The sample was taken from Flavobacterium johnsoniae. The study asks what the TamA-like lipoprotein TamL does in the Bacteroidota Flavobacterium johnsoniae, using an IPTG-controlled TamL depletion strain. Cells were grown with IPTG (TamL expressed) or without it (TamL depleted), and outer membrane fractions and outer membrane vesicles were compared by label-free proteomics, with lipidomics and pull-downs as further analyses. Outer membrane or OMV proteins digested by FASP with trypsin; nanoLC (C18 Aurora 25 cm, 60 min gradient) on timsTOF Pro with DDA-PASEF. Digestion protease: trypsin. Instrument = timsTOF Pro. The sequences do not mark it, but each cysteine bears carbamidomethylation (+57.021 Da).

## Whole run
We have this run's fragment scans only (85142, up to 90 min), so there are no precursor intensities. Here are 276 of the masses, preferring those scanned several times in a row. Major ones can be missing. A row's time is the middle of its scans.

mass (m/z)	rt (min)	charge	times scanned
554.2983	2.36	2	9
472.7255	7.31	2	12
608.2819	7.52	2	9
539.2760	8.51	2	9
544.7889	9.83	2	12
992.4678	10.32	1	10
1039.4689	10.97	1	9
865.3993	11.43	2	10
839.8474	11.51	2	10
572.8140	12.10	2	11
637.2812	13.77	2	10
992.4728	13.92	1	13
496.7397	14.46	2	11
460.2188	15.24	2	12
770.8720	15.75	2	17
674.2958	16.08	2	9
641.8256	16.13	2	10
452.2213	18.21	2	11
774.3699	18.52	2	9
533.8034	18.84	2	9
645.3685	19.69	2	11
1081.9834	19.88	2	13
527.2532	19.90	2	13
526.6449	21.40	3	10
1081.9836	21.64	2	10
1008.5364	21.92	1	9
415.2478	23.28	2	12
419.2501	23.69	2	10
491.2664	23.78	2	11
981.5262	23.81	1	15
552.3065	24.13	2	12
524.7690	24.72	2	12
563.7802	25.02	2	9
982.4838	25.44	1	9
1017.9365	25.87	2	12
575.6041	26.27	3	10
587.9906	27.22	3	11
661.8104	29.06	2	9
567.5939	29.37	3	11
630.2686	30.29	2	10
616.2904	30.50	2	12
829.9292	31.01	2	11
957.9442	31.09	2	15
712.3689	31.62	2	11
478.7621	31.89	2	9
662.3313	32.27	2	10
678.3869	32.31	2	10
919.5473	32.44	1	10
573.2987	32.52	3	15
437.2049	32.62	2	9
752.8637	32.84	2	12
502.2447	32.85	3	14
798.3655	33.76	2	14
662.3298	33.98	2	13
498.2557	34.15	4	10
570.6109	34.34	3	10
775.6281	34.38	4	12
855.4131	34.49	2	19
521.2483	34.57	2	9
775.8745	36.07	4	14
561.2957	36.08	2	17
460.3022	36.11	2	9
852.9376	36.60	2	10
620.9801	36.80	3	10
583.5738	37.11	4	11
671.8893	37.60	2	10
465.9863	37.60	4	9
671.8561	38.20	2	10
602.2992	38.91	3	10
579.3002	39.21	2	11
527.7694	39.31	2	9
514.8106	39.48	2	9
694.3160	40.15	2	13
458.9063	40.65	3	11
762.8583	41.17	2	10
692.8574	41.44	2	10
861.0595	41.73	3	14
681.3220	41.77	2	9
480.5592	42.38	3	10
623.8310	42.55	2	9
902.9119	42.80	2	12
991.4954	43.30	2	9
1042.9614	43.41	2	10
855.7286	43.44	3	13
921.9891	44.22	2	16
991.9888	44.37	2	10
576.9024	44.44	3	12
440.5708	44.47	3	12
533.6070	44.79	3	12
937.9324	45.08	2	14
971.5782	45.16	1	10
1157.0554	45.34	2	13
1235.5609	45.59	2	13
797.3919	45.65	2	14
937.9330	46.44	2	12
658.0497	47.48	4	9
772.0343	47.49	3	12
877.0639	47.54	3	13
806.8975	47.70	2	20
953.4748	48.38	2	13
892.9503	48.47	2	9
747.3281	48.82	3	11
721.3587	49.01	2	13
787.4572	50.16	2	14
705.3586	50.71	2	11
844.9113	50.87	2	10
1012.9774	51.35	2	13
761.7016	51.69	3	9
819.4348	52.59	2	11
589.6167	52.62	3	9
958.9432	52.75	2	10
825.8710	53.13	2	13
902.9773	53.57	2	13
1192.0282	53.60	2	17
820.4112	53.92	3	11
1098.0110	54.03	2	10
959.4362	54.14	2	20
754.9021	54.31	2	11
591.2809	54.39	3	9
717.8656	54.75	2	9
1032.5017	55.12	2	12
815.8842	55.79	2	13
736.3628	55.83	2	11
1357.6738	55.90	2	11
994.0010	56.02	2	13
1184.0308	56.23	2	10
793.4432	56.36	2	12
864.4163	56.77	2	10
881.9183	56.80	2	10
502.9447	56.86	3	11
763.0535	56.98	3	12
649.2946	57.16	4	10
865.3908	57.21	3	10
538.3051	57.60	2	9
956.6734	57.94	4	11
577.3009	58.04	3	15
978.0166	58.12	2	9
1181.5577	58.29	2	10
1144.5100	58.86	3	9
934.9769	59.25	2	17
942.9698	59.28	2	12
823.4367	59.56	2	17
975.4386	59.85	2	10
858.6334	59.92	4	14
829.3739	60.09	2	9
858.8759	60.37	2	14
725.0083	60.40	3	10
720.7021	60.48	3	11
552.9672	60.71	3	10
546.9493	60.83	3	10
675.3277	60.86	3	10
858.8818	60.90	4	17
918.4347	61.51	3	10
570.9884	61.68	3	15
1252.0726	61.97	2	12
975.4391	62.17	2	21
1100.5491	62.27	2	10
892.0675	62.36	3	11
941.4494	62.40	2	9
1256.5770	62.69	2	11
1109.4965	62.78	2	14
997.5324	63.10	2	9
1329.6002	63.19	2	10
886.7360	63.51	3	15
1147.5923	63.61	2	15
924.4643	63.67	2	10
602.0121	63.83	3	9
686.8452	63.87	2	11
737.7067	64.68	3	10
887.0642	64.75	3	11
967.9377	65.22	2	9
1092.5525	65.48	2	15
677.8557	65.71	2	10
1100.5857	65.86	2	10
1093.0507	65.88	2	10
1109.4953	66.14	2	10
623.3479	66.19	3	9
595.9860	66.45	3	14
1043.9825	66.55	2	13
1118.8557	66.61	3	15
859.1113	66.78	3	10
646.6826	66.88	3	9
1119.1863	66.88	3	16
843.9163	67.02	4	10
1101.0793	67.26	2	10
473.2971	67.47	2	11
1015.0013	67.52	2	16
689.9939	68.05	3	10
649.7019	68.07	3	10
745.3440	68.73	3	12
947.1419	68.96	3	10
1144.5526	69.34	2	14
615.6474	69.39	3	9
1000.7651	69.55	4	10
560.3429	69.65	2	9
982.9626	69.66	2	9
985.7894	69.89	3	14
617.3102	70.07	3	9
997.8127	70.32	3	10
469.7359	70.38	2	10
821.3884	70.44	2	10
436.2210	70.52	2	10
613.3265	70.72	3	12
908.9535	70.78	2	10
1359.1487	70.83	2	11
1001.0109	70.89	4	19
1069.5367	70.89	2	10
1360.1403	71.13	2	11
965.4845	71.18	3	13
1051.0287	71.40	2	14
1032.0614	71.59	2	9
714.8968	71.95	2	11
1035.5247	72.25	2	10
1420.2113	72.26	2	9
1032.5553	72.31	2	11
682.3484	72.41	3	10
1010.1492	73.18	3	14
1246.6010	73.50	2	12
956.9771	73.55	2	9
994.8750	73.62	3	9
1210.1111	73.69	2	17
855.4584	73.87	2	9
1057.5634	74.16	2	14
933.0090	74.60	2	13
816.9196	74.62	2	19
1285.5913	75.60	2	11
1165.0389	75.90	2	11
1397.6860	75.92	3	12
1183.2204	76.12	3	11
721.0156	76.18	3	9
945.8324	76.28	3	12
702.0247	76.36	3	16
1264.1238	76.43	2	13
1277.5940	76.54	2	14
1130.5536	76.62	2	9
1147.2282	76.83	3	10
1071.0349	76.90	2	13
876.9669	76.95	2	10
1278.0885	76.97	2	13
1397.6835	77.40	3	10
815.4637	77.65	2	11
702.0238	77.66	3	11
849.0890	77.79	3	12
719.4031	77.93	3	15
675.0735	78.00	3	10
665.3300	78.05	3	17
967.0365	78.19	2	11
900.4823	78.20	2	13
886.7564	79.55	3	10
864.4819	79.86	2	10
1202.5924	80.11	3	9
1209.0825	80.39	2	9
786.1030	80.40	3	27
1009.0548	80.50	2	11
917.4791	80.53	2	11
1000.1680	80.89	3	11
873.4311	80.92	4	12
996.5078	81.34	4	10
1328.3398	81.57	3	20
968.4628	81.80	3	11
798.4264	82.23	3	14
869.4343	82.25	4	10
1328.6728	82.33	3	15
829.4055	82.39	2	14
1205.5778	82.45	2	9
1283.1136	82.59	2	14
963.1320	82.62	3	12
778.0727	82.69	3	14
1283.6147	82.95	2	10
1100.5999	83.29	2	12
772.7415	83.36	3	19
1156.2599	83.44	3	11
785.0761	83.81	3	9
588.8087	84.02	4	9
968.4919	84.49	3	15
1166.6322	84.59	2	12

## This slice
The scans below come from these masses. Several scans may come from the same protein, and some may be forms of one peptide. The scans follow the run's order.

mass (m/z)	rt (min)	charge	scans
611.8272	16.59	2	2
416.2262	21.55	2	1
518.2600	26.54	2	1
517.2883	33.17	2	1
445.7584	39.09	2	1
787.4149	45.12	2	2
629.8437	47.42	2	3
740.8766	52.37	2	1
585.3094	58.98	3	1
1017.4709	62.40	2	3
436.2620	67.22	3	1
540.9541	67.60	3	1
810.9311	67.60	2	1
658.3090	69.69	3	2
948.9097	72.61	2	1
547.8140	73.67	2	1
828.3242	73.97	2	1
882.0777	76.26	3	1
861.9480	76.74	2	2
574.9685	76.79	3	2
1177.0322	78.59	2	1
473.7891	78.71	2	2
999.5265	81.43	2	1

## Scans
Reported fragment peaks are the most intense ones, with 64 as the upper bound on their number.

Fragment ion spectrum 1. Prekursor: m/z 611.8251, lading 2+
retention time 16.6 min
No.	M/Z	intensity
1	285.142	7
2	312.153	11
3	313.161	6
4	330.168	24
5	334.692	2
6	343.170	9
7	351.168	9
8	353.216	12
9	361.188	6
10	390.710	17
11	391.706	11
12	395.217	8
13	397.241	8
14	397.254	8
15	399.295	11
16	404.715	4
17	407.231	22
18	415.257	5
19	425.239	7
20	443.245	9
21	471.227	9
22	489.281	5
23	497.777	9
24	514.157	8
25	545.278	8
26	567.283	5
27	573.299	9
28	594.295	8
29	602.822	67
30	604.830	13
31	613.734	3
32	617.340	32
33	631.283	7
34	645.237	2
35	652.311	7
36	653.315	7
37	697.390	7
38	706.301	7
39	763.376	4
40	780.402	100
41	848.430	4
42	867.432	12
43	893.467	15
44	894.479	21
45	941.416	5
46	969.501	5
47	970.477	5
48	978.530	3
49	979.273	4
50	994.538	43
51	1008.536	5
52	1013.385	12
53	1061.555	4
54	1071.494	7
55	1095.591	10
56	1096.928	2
Interpretation: EVTIYQEGRK
Estimated probability: 0.99
Protein: Cell division ATP-binding protein FtsE (Fjoh_2245, A5FHQ2)
Marked peaks: 312.153 [b3-H2O], 330.168 [b3], 390.710 [y6²⁺], 415.257 [a4], 425.239 [b4-H2O], 443.245 [b4], 489.281 [y4], 497.777 [y8²⁺], 602.822 [precursor-H2O²⁺], 617.340 [y5], 763.376 [y6-NH3], 780.402 [y6], 994.538 [y8]

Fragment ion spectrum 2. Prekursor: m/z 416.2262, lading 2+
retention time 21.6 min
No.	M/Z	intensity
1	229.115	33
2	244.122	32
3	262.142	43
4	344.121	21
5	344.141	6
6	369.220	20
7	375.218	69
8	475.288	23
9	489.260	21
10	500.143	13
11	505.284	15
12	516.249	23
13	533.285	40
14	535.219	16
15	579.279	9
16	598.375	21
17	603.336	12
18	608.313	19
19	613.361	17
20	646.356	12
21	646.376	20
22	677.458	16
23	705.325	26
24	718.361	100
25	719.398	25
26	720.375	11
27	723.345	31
Interpretation: IDEVLDK
Estimated probability: 0.90
Protein: Cell division ATP-binding protein FtsE (Fjoh_2245, A5FHQ2)
Marked peaks: 229.115 [b2], 262.142 [y2], 375.218 [y3], 603.336 [y5], 718.361 [y6]

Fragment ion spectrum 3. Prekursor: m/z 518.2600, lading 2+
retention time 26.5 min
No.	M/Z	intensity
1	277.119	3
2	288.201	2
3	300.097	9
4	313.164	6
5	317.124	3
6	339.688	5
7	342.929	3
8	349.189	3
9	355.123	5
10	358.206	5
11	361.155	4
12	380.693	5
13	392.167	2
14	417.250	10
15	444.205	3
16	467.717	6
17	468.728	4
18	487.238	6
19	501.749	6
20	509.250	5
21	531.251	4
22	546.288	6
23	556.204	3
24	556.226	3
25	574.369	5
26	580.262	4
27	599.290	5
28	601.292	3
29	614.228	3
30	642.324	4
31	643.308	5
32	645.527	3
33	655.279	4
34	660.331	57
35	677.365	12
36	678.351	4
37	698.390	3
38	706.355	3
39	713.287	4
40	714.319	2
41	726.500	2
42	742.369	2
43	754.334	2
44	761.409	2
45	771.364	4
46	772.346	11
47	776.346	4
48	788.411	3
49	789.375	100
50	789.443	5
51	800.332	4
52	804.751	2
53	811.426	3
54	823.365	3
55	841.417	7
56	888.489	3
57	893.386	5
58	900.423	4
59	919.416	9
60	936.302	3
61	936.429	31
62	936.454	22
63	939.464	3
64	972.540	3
Interpretation: VFENEEIR
Estimated probability: 0.99
Protein: DNA gyrase subunit B (gyrB, A0A1M7C1Y7)
Marked peaks: 277.119 [int FE], 288.201 [y2], 417.250 [y3], 468.728 [y7²⁺], 509.250 [precursor-H2O²⁺], 546.288 [y4], 642.324 [y5-H2O], 643.308 [y5-NH3], 660.331 [y5], 771.364 [y6-H2O], 772.346 [y6-NH3], 789.375 [y6], 919.416 [y7-NH3], 936.454 [y7]

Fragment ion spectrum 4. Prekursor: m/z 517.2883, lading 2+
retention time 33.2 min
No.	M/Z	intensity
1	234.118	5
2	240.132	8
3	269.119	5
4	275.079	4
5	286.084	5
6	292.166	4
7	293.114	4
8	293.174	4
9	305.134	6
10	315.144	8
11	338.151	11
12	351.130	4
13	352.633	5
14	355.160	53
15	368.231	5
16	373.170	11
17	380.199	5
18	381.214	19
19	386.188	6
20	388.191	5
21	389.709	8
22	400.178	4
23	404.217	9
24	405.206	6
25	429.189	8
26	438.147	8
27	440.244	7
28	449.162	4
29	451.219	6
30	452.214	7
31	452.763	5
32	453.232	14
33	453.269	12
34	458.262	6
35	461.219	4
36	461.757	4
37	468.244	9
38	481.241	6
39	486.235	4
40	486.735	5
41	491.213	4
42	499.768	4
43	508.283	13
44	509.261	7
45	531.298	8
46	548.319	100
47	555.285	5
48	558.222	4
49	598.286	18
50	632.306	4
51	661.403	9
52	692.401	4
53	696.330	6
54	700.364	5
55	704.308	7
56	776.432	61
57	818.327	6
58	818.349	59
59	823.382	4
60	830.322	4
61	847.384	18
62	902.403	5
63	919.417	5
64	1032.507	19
Interpretation: EKDIPYLR
Estimated probability: 0.98
Protein: Cell division ATP-binding protein FtsE (Fjoh_2245, A5FHQ2)
Marked peaks: 240.132 [b2-H2O], 355.160 [b3-H2O], 373.170 [b3], 380.199 [y6-NH3²⁺], 452.763 [y7²⁺], 468.244 [b4-H2O], 508.283 [precursor-H2O²⁺], 531.298 [y4-NH3], 548.319 [y4], 661.403 [y5], 776.432 [y6]

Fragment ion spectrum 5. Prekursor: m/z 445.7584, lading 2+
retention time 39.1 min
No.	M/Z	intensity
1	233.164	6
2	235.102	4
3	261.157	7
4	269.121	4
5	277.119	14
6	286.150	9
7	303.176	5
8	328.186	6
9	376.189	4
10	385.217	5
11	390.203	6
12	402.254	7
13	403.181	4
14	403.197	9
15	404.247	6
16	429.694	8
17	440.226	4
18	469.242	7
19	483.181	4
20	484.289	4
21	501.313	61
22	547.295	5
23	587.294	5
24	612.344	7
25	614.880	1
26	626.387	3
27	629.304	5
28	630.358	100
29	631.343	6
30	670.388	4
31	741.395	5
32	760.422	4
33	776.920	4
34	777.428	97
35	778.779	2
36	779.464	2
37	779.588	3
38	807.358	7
Interpretation: IFEVVQR
Estimated probability: 0.95
Protein: Cell division ATP-binding protein FtsE (Fjoh_2245, A5FHQ2)
Marked peaks: 233.164 [a2], 261.157 [b2], 277.119 [int FE], 286.150 [y2-NH3], 303.176 [y2], 328.186 [int EVV], 376.189 [int FEV], 385.217 [y3-NH3], 390.203 [b3], 484.289 [y4-NH3], 501.313 [y4], 612.344 [y5-H2O], 630.358 [y5], 777.428 [y6]

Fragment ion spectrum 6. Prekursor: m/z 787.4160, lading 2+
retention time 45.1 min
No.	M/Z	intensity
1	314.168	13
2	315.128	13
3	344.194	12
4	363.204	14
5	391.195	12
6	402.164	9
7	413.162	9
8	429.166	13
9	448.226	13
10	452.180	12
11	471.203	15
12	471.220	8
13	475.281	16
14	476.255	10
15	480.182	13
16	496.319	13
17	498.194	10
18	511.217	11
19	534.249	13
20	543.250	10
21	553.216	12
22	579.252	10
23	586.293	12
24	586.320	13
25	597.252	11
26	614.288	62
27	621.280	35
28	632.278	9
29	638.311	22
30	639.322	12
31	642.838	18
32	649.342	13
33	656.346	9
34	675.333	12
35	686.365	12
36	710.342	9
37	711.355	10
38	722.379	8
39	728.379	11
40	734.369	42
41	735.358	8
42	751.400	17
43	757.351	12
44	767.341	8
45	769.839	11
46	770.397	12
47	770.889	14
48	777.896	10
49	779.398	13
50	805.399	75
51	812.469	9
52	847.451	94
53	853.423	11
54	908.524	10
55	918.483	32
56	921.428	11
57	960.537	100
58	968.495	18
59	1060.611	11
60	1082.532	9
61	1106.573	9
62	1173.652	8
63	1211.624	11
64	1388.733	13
Interpretation: NANTNVIILSSNGEK
Estimated probability: 0.99
Protein: SprC (sprC, A1E5U3)
Marked peaks: 498.194 [b5-NH3], 534.249 [y5], 586.293 [a6], 597.252 [b6-NH3], 614.288 [b6], 621.280 [y6], 686.365 [y13-NH3²⁺], 710.342 [b7-NH3], 734.369 [y7], 847.451 [y8], 960.537 [y9], 1173.652 [y11], 1388.733 [y13]

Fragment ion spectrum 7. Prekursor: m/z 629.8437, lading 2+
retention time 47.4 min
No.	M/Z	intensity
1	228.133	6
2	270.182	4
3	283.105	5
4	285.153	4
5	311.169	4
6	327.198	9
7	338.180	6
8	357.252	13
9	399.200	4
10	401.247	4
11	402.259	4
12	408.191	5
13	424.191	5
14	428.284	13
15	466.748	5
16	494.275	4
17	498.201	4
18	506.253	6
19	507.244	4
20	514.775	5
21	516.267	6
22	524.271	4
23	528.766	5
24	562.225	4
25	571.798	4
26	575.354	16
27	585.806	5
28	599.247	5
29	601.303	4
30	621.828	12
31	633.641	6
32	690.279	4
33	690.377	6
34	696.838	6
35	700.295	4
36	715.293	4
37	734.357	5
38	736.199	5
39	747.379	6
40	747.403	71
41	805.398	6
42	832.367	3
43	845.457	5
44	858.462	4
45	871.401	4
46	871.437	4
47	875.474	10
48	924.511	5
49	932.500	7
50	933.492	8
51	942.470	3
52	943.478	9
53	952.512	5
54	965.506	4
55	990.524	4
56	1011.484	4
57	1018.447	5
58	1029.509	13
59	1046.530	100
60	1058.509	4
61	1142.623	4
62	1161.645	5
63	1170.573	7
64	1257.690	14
Interpretation: VINGQGDFAPLK
Estimated probability: 0.99
Protein: Multicopper oxidase, type 3 (Fjoh_3078, A5FFC4)
Marked peaks: 228.133 [int IN], 327.198 [b3], 357.252 [y3], 428.284 [y4], 466.748 [y9²⁺], 494.275 [b5-H2O], 571.798 [y11-NH3²⁺], 575.354 [y5], 690.377 [y6], 747.403 [y7], 875.474 [y8], 932.500 [y9], 1029.509 [y10-NH3], 1046.530 [y10]

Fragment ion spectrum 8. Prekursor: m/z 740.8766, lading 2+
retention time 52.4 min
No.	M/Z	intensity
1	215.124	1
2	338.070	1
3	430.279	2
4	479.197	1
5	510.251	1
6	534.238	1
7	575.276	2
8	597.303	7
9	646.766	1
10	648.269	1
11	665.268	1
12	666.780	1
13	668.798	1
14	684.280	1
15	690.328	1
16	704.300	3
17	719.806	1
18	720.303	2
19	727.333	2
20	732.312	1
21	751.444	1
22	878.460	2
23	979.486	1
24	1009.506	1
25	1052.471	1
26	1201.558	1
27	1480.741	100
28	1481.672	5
Interpretation: MRPSMYIGDVGVR
Estimated probability: 0.90
Protein: DNA gyrase subunit B (gyrB, A0A1M7C1Y7)
Marked peaks: 430.279 [y4], 597.303 [y11²⁺], 878.460 [y8], 1009.506 [y9], 1480.741 [precursor]

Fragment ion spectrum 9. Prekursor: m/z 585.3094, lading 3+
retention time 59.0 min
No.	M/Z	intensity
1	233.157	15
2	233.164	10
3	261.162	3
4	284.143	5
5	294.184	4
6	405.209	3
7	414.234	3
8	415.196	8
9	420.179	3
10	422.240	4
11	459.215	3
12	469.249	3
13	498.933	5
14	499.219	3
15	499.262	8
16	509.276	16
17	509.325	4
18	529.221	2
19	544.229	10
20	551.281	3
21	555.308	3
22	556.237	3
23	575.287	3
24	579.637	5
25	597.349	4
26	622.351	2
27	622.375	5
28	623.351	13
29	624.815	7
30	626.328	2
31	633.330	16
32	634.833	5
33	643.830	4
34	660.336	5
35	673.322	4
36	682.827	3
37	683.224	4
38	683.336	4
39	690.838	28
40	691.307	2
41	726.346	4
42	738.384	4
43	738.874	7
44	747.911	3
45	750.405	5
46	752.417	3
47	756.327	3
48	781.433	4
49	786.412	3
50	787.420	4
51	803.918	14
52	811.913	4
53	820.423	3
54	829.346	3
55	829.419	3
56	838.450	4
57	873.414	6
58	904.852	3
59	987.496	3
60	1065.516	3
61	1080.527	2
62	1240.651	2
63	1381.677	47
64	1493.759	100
Interpretation: FLIN(deam)GKNESQLSQFK
Estimated probability: 0.99
Protein: Multicopper oxidase, type 3 (Fjoh_3078, A5FFC4)
Marked peaks: 233.164 [a2], 261.162 [b2], 294.184 [y2], 405.209 [y3-NH3], 414.234 [int IN(deam)GK], 415.196 [int N(deam)GKN], 422.240 [y3], 509.276 [y4], 579.637 [precursor-NH3³⁺], 622.351 [y5], 624.815 [y11-NH3²⁺], 633.330 [y11²⁺], 690.838 [y12²⁺], 738.384 [y13-H2O²⁺], 738.874 [y13-NH3²⁺], 750.405 [y6], 803.918 [y14²⁺], 820.423 [y7-NH3], 987.496 [b9-NH3], 1080.527 [y9], 1493.759 [y13]

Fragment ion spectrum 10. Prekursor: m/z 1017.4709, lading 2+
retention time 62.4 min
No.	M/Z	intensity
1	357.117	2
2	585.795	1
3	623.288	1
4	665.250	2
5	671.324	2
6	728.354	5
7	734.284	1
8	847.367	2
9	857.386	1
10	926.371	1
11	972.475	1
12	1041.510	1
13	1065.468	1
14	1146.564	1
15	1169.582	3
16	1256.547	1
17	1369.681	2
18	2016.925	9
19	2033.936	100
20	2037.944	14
Interpretation: NNYSADSIQALEGMEHVR
Estimated probability: 0.90
Protein: DNA gyrase subunit B (gyrB, A0A1M7C1Y7)
Marked peaks: 665.250 [b6], 671.324 [y5], 728.354 [y6], 734.284 [b7-H2O], 847.367 [b8-H2O], 857.386 [y7], 1041.510 [y9], 1169.582 [y10], 1369.681 [y12], 2033.936 [precursor]

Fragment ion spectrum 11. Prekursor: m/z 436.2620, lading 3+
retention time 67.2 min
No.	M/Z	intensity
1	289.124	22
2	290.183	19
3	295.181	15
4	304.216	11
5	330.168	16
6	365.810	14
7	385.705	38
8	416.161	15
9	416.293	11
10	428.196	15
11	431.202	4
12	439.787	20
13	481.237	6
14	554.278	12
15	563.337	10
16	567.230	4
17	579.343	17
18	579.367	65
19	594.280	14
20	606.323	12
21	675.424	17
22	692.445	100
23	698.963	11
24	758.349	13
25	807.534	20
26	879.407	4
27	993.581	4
Interpretation: TITDAILYLKR
Estimated probability: 0.45
Other contenders: TITDALLYLKR - 0.45
Protein: D-alanyl-lipoteichoic acid acyltransferase DltB, MBOAT superfamily (SAMN05444388_103291, A0A1M5L0Z0)
Marked peaks under the best match: 290.183 [y4²⁺], 330.168 [int ITD], 416.293 [y3], 579.367 [y4], 675.424 [y5-NH3], 692.445 [y5]

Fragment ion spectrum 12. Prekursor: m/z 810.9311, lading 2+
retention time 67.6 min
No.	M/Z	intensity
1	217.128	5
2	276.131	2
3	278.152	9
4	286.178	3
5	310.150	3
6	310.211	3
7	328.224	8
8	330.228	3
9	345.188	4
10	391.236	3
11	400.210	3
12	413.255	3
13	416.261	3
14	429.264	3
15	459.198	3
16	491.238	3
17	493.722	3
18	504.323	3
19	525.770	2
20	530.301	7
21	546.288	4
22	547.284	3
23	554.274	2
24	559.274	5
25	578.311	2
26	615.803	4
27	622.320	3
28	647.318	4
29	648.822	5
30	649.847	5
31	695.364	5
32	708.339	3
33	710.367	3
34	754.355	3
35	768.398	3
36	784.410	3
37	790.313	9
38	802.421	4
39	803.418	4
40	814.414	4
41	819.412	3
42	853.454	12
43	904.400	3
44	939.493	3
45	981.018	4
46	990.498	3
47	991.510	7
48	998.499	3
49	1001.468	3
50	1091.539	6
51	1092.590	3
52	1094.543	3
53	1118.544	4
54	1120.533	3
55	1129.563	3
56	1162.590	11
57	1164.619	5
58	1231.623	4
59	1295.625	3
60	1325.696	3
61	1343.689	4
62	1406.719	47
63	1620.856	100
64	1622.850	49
Interpretation: TIIMATHDYALLMK
Estimated probability: 0.99
Protein: Cell division ATP-binding protein FtsE (Fjoh_2245, A5FHQ2)
Marked peaks: 278.152 [y2], 310.150 [int ATH], 310.211 [b3-H2O], 328.224 [b3], 391.236 [y3], 504.323 [y4], 530.301 [b5], 546.288 [y9²⁺], 559.274 [b10²⁺], 615.803 [b11²⁺], 647.318 [y11²⁺], 768.398 [b7], 802.421 [precursor-NH3²⁺], 853.454 [y7], 990.498 [y8], 1091.539 [y9], 1162.590 [y10], 1325.696 [b12-H2O], 1343.689 [b12], 1406.719 [y12]

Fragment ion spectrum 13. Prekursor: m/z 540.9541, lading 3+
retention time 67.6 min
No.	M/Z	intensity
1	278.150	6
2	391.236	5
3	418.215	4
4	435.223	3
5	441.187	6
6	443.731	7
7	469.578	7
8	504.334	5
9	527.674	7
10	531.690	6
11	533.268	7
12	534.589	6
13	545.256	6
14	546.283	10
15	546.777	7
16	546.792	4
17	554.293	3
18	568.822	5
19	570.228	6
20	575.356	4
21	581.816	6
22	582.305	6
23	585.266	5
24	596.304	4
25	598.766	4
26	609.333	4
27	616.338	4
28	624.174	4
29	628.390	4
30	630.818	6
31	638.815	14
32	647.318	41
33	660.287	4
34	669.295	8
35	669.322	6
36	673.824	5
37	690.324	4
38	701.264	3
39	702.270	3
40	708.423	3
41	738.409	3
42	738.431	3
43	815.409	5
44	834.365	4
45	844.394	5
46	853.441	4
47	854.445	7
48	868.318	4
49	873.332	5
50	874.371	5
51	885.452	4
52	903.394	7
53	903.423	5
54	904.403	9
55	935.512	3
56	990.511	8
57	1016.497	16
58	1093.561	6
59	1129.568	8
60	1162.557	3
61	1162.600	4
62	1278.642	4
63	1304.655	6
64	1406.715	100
The same neutral mass as scan 12, in a different charge state and at about the same time. The peaks in common include scan 12's y2, y3, y7, y8, y9²⁺, y10, y11²⁺ and y12.
Interpretation: TIIMATHDYALLMK
Estimated probability: 0.99
Protein: Cell division ATP-binding protein FtsE (Fjoh_2245, A5FHQ2)
Marked peaks: 278.150 [y2], 391.236 [y3], 418.215 [y7-H2O²⁺], 469.578 [y12³⁺], 546.283 [y9²⁺], 575.356 [y5], 638.815 [y11-NH3²⁺], 647.318 [y11²⁺], 738.431 [y6], 853.441 [y7], 990.511 [y8], 1162.600 [y10], 1406.715 [y12]

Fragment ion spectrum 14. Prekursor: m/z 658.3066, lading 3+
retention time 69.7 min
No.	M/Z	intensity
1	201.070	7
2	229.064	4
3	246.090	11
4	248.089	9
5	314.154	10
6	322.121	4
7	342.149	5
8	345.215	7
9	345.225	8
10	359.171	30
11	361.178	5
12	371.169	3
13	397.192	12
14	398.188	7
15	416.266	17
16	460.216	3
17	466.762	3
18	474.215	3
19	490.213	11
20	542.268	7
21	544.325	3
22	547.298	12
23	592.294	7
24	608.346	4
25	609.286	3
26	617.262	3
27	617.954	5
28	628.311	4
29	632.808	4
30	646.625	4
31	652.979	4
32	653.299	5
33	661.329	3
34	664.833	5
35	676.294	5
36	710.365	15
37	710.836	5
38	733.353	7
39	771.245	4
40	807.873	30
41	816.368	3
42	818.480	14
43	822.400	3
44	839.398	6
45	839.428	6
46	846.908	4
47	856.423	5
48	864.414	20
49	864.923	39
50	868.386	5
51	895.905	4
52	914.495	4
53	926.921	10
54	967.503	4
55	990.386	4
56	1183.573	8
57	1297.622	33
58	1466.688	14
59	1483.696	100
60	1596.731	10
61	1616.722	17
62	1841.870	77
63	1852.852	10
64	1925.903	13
Interpretation: MNLMWNTDKEYMAGLR
Estimated probability: 0.99
Protein: Multicopper oxidase, type 3 (Fjoh_3078, A5FFC4)
Marked peaks: 229.064 [b2-NH3], 246.090 [b2], 342.149 [b3-NH3], 345.225 [y3], 359.171 [b3], 416.266 [y4], 490.213 [b4], 547.298 [y5], 592.294 [y10²⁺], 676.294 [b5], 710.365 [y6], 733.353 [y12-H2O²⁺], 807.873 [y13²⁺], 839.398 [y7], 864.414 [y14²⁺], 864.923 [y14²⁺ isotope], 967.503 [y8], 1183.573 [y10], 1297.622 [y11], 1466.688 [y12-NH3], 1483.696 [y12], 1596.731 [y13-H2O], 1841.870 [y15]

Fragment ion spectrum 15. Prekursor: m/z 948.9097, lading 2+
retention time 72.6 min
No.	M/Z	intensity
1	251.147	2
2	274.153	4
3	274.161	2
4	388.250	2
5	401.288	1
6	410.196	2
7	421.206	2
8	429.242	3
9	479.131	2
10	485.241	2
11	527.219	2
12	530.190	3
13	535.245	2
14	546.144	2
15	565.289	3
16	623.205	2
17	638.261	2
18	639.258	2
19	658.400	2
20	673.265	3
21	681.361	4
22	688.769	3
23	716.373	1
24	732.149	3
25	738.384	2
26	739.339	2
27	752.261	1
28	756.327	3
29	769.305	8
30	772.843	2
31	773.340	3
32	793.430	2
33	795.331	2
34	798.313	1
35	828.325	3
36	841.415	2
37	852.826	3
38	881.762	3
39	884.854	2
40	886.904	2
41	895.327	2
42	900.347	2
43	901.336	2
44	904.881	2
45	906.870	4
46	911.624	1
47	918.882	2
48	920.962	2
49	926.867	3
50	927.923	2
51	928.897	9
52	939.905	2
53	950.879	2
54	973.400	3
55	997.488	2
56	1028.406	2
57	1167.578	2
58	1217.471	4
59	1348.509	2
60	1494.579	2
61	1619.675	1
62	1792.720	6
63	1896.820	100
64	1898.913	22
Interpretation: LKYFEGMQMMNDMMK
Estimated probability: 0.90
Protein: Multicopper oxidase, type 3 (Fjoh_3078, A5FFC4)
Marked peaks: 638.261 [y5], 673.265 [y11²⁺], 681.361 [b5], 738.384 [b6], 769.305 [y6], 828.325 [y13²⁺], 900.347 [y7], 939.905 [precursor-H2O²⁺], 997.488 [b8], 1028.406 [y8], 1619.675 [b13], 1896.820 [precursor]

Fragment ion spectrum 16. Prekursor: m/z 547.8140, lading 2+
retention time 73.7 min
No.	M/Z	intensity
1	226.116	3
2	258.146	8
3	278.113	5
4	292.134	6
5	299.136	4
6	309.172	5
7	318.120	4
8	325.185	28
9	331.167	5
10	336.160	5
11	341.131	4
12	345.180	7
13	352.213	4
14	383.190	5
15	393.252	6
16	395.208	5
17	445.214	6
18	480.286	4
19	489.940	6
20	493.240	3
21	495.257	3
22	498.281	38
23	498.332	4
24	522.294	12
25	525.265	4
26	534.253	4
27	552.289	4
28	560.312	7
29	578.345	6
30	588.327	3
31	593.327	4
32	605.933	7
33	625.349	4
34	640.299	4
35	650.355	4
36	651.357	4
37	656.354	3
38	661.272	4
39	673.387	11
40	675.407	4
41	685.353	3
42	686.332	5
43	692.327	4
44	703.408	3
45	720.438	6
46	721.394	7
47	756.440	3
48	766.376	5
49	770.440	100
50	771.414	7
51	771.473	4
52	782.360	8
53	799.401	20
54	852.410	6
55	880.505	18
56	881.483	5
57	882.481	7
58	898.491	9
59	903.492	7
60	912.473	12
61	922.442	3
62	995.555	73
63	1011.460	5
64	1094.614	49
Interpretation: VPQPLDGLQK
Estimated probability: 0.99
Protein: SprC (sprC, A1E5U3)
Marked peaks: 226.116 [int PQ], 258.146 [y2-NH3], 325.185 [b3], 383.190 [int PLDG], 498.281 [y9²⁺], 560.312 [y5], 650.355 [b6], 656.354 [y6-NH3], 673.387 [y6], 770.440 [y7], 880.505 [y8-H2O], 881.483 [y8-NH3], 898.491 [y8], 995.555 [y9], 1094.614 [precursor]

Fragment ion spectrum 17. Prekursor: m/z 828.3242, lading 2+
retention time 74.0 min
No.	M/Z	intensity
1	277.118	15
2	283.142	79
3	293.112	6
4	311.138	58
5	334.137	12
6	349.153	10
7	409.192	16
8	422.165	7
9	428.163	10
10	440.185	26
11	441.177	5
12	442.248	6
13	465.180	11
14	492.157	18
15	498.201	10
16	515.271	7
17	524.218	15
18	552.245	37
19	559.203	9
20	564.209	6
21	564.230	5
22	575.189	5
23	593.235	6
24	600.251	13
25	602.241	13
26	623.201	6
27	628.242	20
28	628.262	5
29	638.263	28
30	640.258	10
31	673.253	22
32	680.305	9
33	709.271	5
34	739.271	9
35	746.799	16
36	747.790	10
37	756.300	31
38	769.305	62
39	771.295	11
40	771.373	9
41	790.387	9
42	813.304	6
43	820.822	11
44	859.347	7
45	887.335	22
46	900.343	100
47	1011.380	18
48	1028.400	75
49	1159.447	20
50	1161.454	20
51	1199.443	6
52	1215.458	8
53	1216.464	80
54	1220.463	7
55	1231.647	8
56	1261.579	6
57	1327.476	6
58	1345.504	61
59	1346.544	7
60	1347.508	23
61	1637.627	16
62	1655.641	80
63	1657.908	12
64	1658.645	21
Relative to scan 15, this peptide measures about 241.17 Da lighter. The peaks in common include scan 15's y5, y6, y7, y8 and y11²⁺. Shifted by that mass: scan 15's b5 to 440.185 (b3 here), b8 to 756.300 (b6 here).
Interpretation: YFEGMQMMNDMMK
Estimated probability: 0.99
Protein: Multicopper oxidase, type 3 (Fjoh_3078, A5FFC4)
Marked peaks: 277.118 [int FE], 283.142 [a2], 311.138 [b2], 334.137 [int FEG], 409.192 [y3], 422.165 [b3-H2O], 440.185 [b3], 465.180 [int FEGM], 492.157 [int MMND], 524.218 [y4], 600.251 [a5], 628.242 [b5], 638.263 [y5], 673.253 [y11²⁺], 739.271 [b6-NH3], 756.300 [b6], 769.305 [y6], 859.347 [a7], 887.335 [b7], 900.343 [y7], 1011.380 [y8-NH3], 1028.400 [y8], 1159.447 [y9], 1199.443 [y10-NH3], 1216.464 [y10], 1345.504 [y11], 1655.641 [precursor]

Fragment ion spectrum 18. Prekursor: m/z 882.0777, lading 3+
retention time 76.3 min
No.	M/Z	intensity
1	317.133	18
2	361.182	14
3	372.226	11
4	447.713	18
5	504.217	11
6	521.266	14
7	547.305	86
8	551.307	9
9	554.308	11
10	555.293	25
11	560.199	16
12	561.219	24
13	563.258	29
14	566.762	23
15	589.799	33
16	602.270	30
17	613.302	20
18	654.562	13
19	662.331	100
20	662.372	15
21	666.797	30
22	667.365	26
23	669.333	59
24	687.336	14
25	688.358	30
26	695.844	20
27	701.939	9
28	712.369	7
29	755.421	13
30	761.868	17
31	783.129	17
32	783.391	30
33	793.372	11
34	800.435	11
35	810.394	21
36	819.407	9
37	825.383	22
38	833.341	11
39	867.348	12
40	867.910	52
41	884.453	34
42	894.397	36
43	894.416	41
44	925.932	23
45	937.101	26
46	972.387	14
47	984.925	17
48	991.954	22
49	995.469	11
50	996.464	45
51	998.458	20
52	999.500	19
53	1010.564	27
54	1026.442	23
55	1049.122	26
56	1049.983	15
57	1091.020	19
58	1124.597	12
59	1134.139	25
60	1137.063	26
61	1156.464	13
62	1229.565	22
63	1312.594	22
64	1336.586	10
Interpretation: YKGLGEMNAEQLWETTMDPQFR
Estimated probability: 0.60
Other contenders: other - 0.40
Protein: DNA gyrase subunit B (gyrB, A0A1M7C1Y7), if the peptide is right
Marked peaks: 447.713 [y7²⁺], 547.305 [y4], 602.270 [b11-H2O²⁺], 662.331 [y5], 793.372 [y6], 825.383 [b14²⁺], 867.910 [y14-NH3²⁺], 894.416 [y7], 991.954 [b17²⁺], 995.469 [y8]

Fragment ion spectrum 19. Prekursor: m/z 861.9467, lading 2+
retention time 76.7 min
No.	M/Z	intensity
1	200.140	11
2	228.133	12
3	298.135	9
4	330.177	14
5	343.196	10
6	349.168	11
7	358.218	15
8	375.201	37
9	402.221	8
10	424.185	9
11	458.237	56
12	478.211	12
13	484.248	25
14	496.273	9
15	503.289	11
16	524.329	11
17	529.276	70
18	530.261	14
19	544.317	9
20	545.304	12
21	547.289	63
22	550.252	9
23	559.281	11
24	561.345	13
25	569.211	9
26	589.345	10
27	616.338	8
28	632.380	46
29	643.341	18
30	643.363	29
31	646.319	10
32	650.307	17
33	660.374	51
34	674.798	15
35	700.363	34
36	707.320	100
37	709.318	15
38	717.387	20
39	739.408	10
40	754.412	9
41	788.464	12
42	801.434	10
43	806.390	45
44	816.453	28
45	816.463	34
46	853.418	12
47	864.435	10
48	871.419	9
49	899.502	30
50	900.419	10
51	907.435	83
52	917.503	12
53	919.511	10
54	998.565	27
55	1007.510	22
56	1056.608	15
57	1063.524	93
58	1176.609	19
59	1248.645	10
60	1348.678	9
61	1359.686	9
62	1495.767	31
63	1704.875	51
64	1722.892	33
Interpretation: NIFTALGVTVGTAEDSK
Estimated probability: 0.99
Protein: DNA gyrase subunit B (gyrB, A0A1M7C1Y7)
Marked peaks: 200.140 [a2], 228.133 [b2], 343.196 [int TALG], 349.168 [y3], 375.201 [b3], 458.237 [b4-H2O], 478.211 [y4], 529.276 [b5-H2O], 530.261 [b5-NH3], 547.289 [b5], 632.380 [a6], 643.341 [b6-NH3], 650.307 [y6], 660.374 [b6], 700.363 [b7-NH3], 707.320 [y7], 717.387 [b7], 788.464 [a8], 806.390 [y8], 816.463 [b8], 899.502 [b9-H2O], 907.435 [y9], 917.503 [b9], 998.565 [b10-H2O], 1063.524 [y11], 1176.609 [y12], 1348.678 [y14], 1495.767 [y15], 1722.892 [precursor]

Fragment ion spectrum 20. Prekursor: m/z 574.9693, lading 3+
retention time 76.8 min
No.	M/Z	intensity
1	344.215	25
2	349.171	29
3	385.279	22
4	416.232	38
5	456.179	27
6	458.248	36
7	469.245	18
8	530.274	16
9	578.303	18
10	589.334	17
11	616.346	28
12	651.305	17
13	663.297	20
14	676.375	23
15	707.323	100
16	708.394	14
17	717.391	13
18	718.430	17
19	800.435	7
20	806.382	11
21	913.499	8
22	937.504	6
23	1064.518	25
Same neutral mass as scan 19, at another charge and at about the same time. The peaks in common include that scan's b7, y3, y7 and y8.
Interpretation: NIFTALGVTVGTAEDSK
Estimated probability: 0.90
Protein: DNA gyrase subunit B (gyrB, A0A1M7C1Y7)
Marked peaks: 349.171 [y3], 458.248 [b4-H2O], 707.323 [y7], 717.391 [b7], 806.382 [y8]

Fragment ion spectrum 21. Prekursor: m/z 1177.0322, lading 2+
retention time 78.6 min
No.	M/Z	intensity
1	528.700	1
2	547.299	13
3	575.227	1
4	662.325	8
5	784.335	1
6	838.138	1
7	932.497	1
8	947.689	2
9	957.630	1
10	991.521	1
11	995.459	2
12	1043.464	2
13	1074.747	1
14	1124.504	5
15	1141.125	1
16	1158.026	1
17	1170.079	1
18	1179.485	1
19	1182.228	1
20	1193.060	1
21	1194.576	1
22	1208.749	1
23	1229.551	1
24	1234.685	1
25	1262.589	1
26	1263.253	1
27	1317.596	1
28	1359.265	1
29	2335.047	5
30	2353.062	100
Interpretation: GLGEMNAEQLWETTMDPQFR
Estimated probability: 0.90
Protein: DNA gyrase subunit B (gyrB, A0A1M7C1Y7)
Marked peaks: 547.299 [y4], 662.325 [y5], 784.335 [b8-H2O], 995.459 [y8], 1124.504 [y9], 1229.551 [b11], 2353.062 [precursor]

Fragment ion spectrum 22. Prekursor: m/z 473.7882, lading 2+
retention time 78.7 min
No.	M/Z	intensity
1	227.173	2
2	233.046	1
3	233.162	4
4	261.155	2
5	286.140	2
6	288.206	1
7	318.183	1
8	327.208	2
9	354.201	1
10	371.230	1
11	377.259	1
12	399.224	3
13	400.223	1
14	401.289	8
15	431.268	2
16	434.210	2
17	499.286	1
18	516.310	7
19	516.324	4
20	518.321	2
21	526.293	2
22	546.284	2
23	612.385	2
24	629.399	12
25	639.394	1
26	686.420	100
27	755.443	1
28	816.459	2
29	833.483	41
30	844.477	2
Interpretation: LFGLDLLR
Estimated probability: 0.70
Other contenders: LFGIDLLR - 0.25
Protein: D-alanyl-lipoteichoic acid acyltransferase DltB, MBOAT superfamily (SAMN05444388_103291, A0A1M5L0Z0)
Marked peaks under the best match: 233.162 [a2], 261.155 [b2], 286.140 [int GLD], 288.206 [y2], 318.183 [b3], 399.224 [int GLDL], 401.289 [y3], 431.268 [b4], 499.286 [y4-NH3], 516.310 [y4], 546.284 [b5], 629.399 [y5], 686.420 [y6], 816.459 [y7-NH3], 833.483 [y7]

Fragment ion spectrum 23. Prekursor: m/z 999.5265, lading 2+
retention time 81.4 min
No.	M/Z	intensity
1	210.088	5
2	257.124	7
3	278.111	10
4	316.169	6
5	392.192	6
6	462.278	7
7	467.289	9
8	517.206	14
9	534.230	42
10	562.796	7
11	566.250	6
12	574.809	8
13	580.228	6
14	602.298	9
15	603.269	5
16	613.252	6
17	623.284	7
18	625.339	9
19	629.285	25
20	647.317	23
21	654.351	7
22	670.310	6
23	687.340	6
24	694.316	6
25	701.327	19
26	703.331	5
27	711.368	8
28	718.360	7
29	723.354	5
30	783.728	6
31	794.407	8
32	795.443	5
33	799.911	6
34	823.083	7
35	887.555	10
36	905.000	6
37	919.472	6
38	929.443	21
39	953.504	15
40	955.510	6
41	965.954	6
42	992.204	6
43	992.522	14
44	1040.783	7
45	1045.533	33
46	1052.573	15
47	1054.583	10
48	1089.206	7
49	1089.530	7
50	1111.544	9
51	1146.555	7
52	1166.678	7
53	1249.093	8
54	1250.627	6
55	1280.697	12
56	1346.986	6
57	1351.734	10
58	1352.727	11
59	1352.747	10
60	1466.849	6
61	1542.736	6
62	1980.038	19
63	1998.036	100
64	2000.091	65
Interpretation: YNANALADIVTLNYAMLK
Estimated probability: 0.90
Protein: Multicopper oxidase, type 3 (Fjoh_3078, A5FFC4)
Marked peaks: 257.124 [int ANA], 278.111 [b2], 316.169 [int AML], 462.278 [y4], 517.206 [b5-NH3], 534.230 [b5], 625.339 [y5], 647.317 [b6], 701.327 [b7-NH3], 718.360 [b7], 929.443 [b9-NH3], 953.504 [y8], 1045.533 [b10], 1052.573 [y9], 1280.697 [y11], 1351.734 [y12], 1352.727 [y12 isotope], 1352.747 [y12 isotope], 1998.036 [precursor]

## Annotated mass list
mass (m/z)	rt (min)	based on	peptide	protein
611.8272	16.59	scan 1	EVTIYQEGRK	Cell division ATP-binding protein FtsE (A5FHQ2)
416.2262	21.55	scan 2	IDEVLDK	Cell division ATP-binding protein FtsE (A5FHQ2)
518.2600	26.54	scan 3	VFENEEIR	gyrB
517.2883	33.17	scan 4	EKDIPYLR	Cell division ATP-binding protein FtsE (A5FHQ2)
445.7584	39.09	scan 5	IFEVVQR	Cell division ATP-binding protein FtsE (A5FHQ2)
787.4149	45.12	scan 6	NANTNVIILSSNGEK	sprC
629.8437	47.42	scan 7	VINGQGDFAPLK	Multicopper oxidase, type 3 (A5FFC4)
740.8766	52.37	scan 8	MRPSMYIGDVGVR	gyrB
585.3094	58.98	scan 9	FLIN(deam)GKNESQLSQFK	Multicopper oxidase, type 3 (A5FFC4)
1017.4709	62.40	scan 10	NNYSADSIQALEGMEHVR	gyrB
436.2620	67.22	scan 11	TITDAILYLKR (I or L uncertain)	D-alanyl-lipoteichoic acid acyltransferase DltB, MBOAT superfamily (A0A1M5L0Z0)
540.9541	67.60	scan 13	TIIMATHDYALLMK	Cell division ATP-binding protein FtsE (A5FHQ2)
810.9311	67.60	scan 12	TIIMATHDYALLMK	Cell division ATP-binding protein FtsE (A5FHQ2)
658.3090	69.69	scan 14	MNLMWNTDKEYMAGLR	Multicopper oxidase, type 3 (A5FFC4)
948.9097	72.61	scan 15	LKYFEGMQMMNDMMK	Multicopper oxidase, type 3 (A5FFC4)
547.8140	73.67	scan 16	VPQPLDGLQK	sprC
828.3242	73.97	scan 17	YFEGMQMMNDMMK	Multicopper oxidase, type 3 (A5FFC4)
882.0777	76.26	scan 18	YKGLGEMNAEQLWETTMDPQFR (uncertain)	gyrB, if the peptide is right
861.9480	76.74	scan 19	NIFTALGVTVGTAEDSK	gyrB
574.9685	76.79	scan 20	NIFTALGVTVGTAEDSK	gyrB
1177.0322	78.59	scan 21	GLGEMNAEQLWETTMDPQFR	gyrB
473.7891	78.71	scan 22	LFGLDLLR (I or L uncertain)	D-alanyl-lipoteichoic acid acyltransferase DltB, MBOAT superfamily (A0A1M5L0Z0)
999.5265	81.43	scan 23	YNANALADIVTLNYAMLK	Multicopper oxidase, type 3 (A5FFC4)

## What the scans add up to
- Scans 1, 2, 4, 5, 12 and 13: 5 peptides of Cell division ATP-binding protein FtsE (Fjoh_2245, A5FHQ2). These scans cover residues 32-41, 96-103, 144-150, 215-228 and 241-247 of its 249 residues.
- Scans 3, 8, 10, 19, 20 and 21: 5 peptides of DNA gyrase subunit B (gyrB, A0A1M7C1Y7). These scans cover residues 8-38, 471-495 and 584-603 of its 646 residues. Scan 18 may belong here too.
- Scans 6 and 16: 2 peptides of SprC (sprC, A1E5U3). These scans cover residues 33-42 and 425-439 of its 483 residues.
- Scans 7, 9, 14, 15, 17 and 23: 6 peptides of Multicopper oxidase, type 3 (Fjoh_3078, A5FFC4). These scans cover residues 336-350, 447-461, 526-543, 616-627 and 829-844 of its 871 residues.
- Scans 11 and 22: 2 peptides of D-alanyl-lipoteichoic acid acyltransferase DltB, MBOAT superfamily (SAMN05444388_103291, A0A1M5L0Z0). These scans cover residues 260-267 and 392-402 of its 477 residues.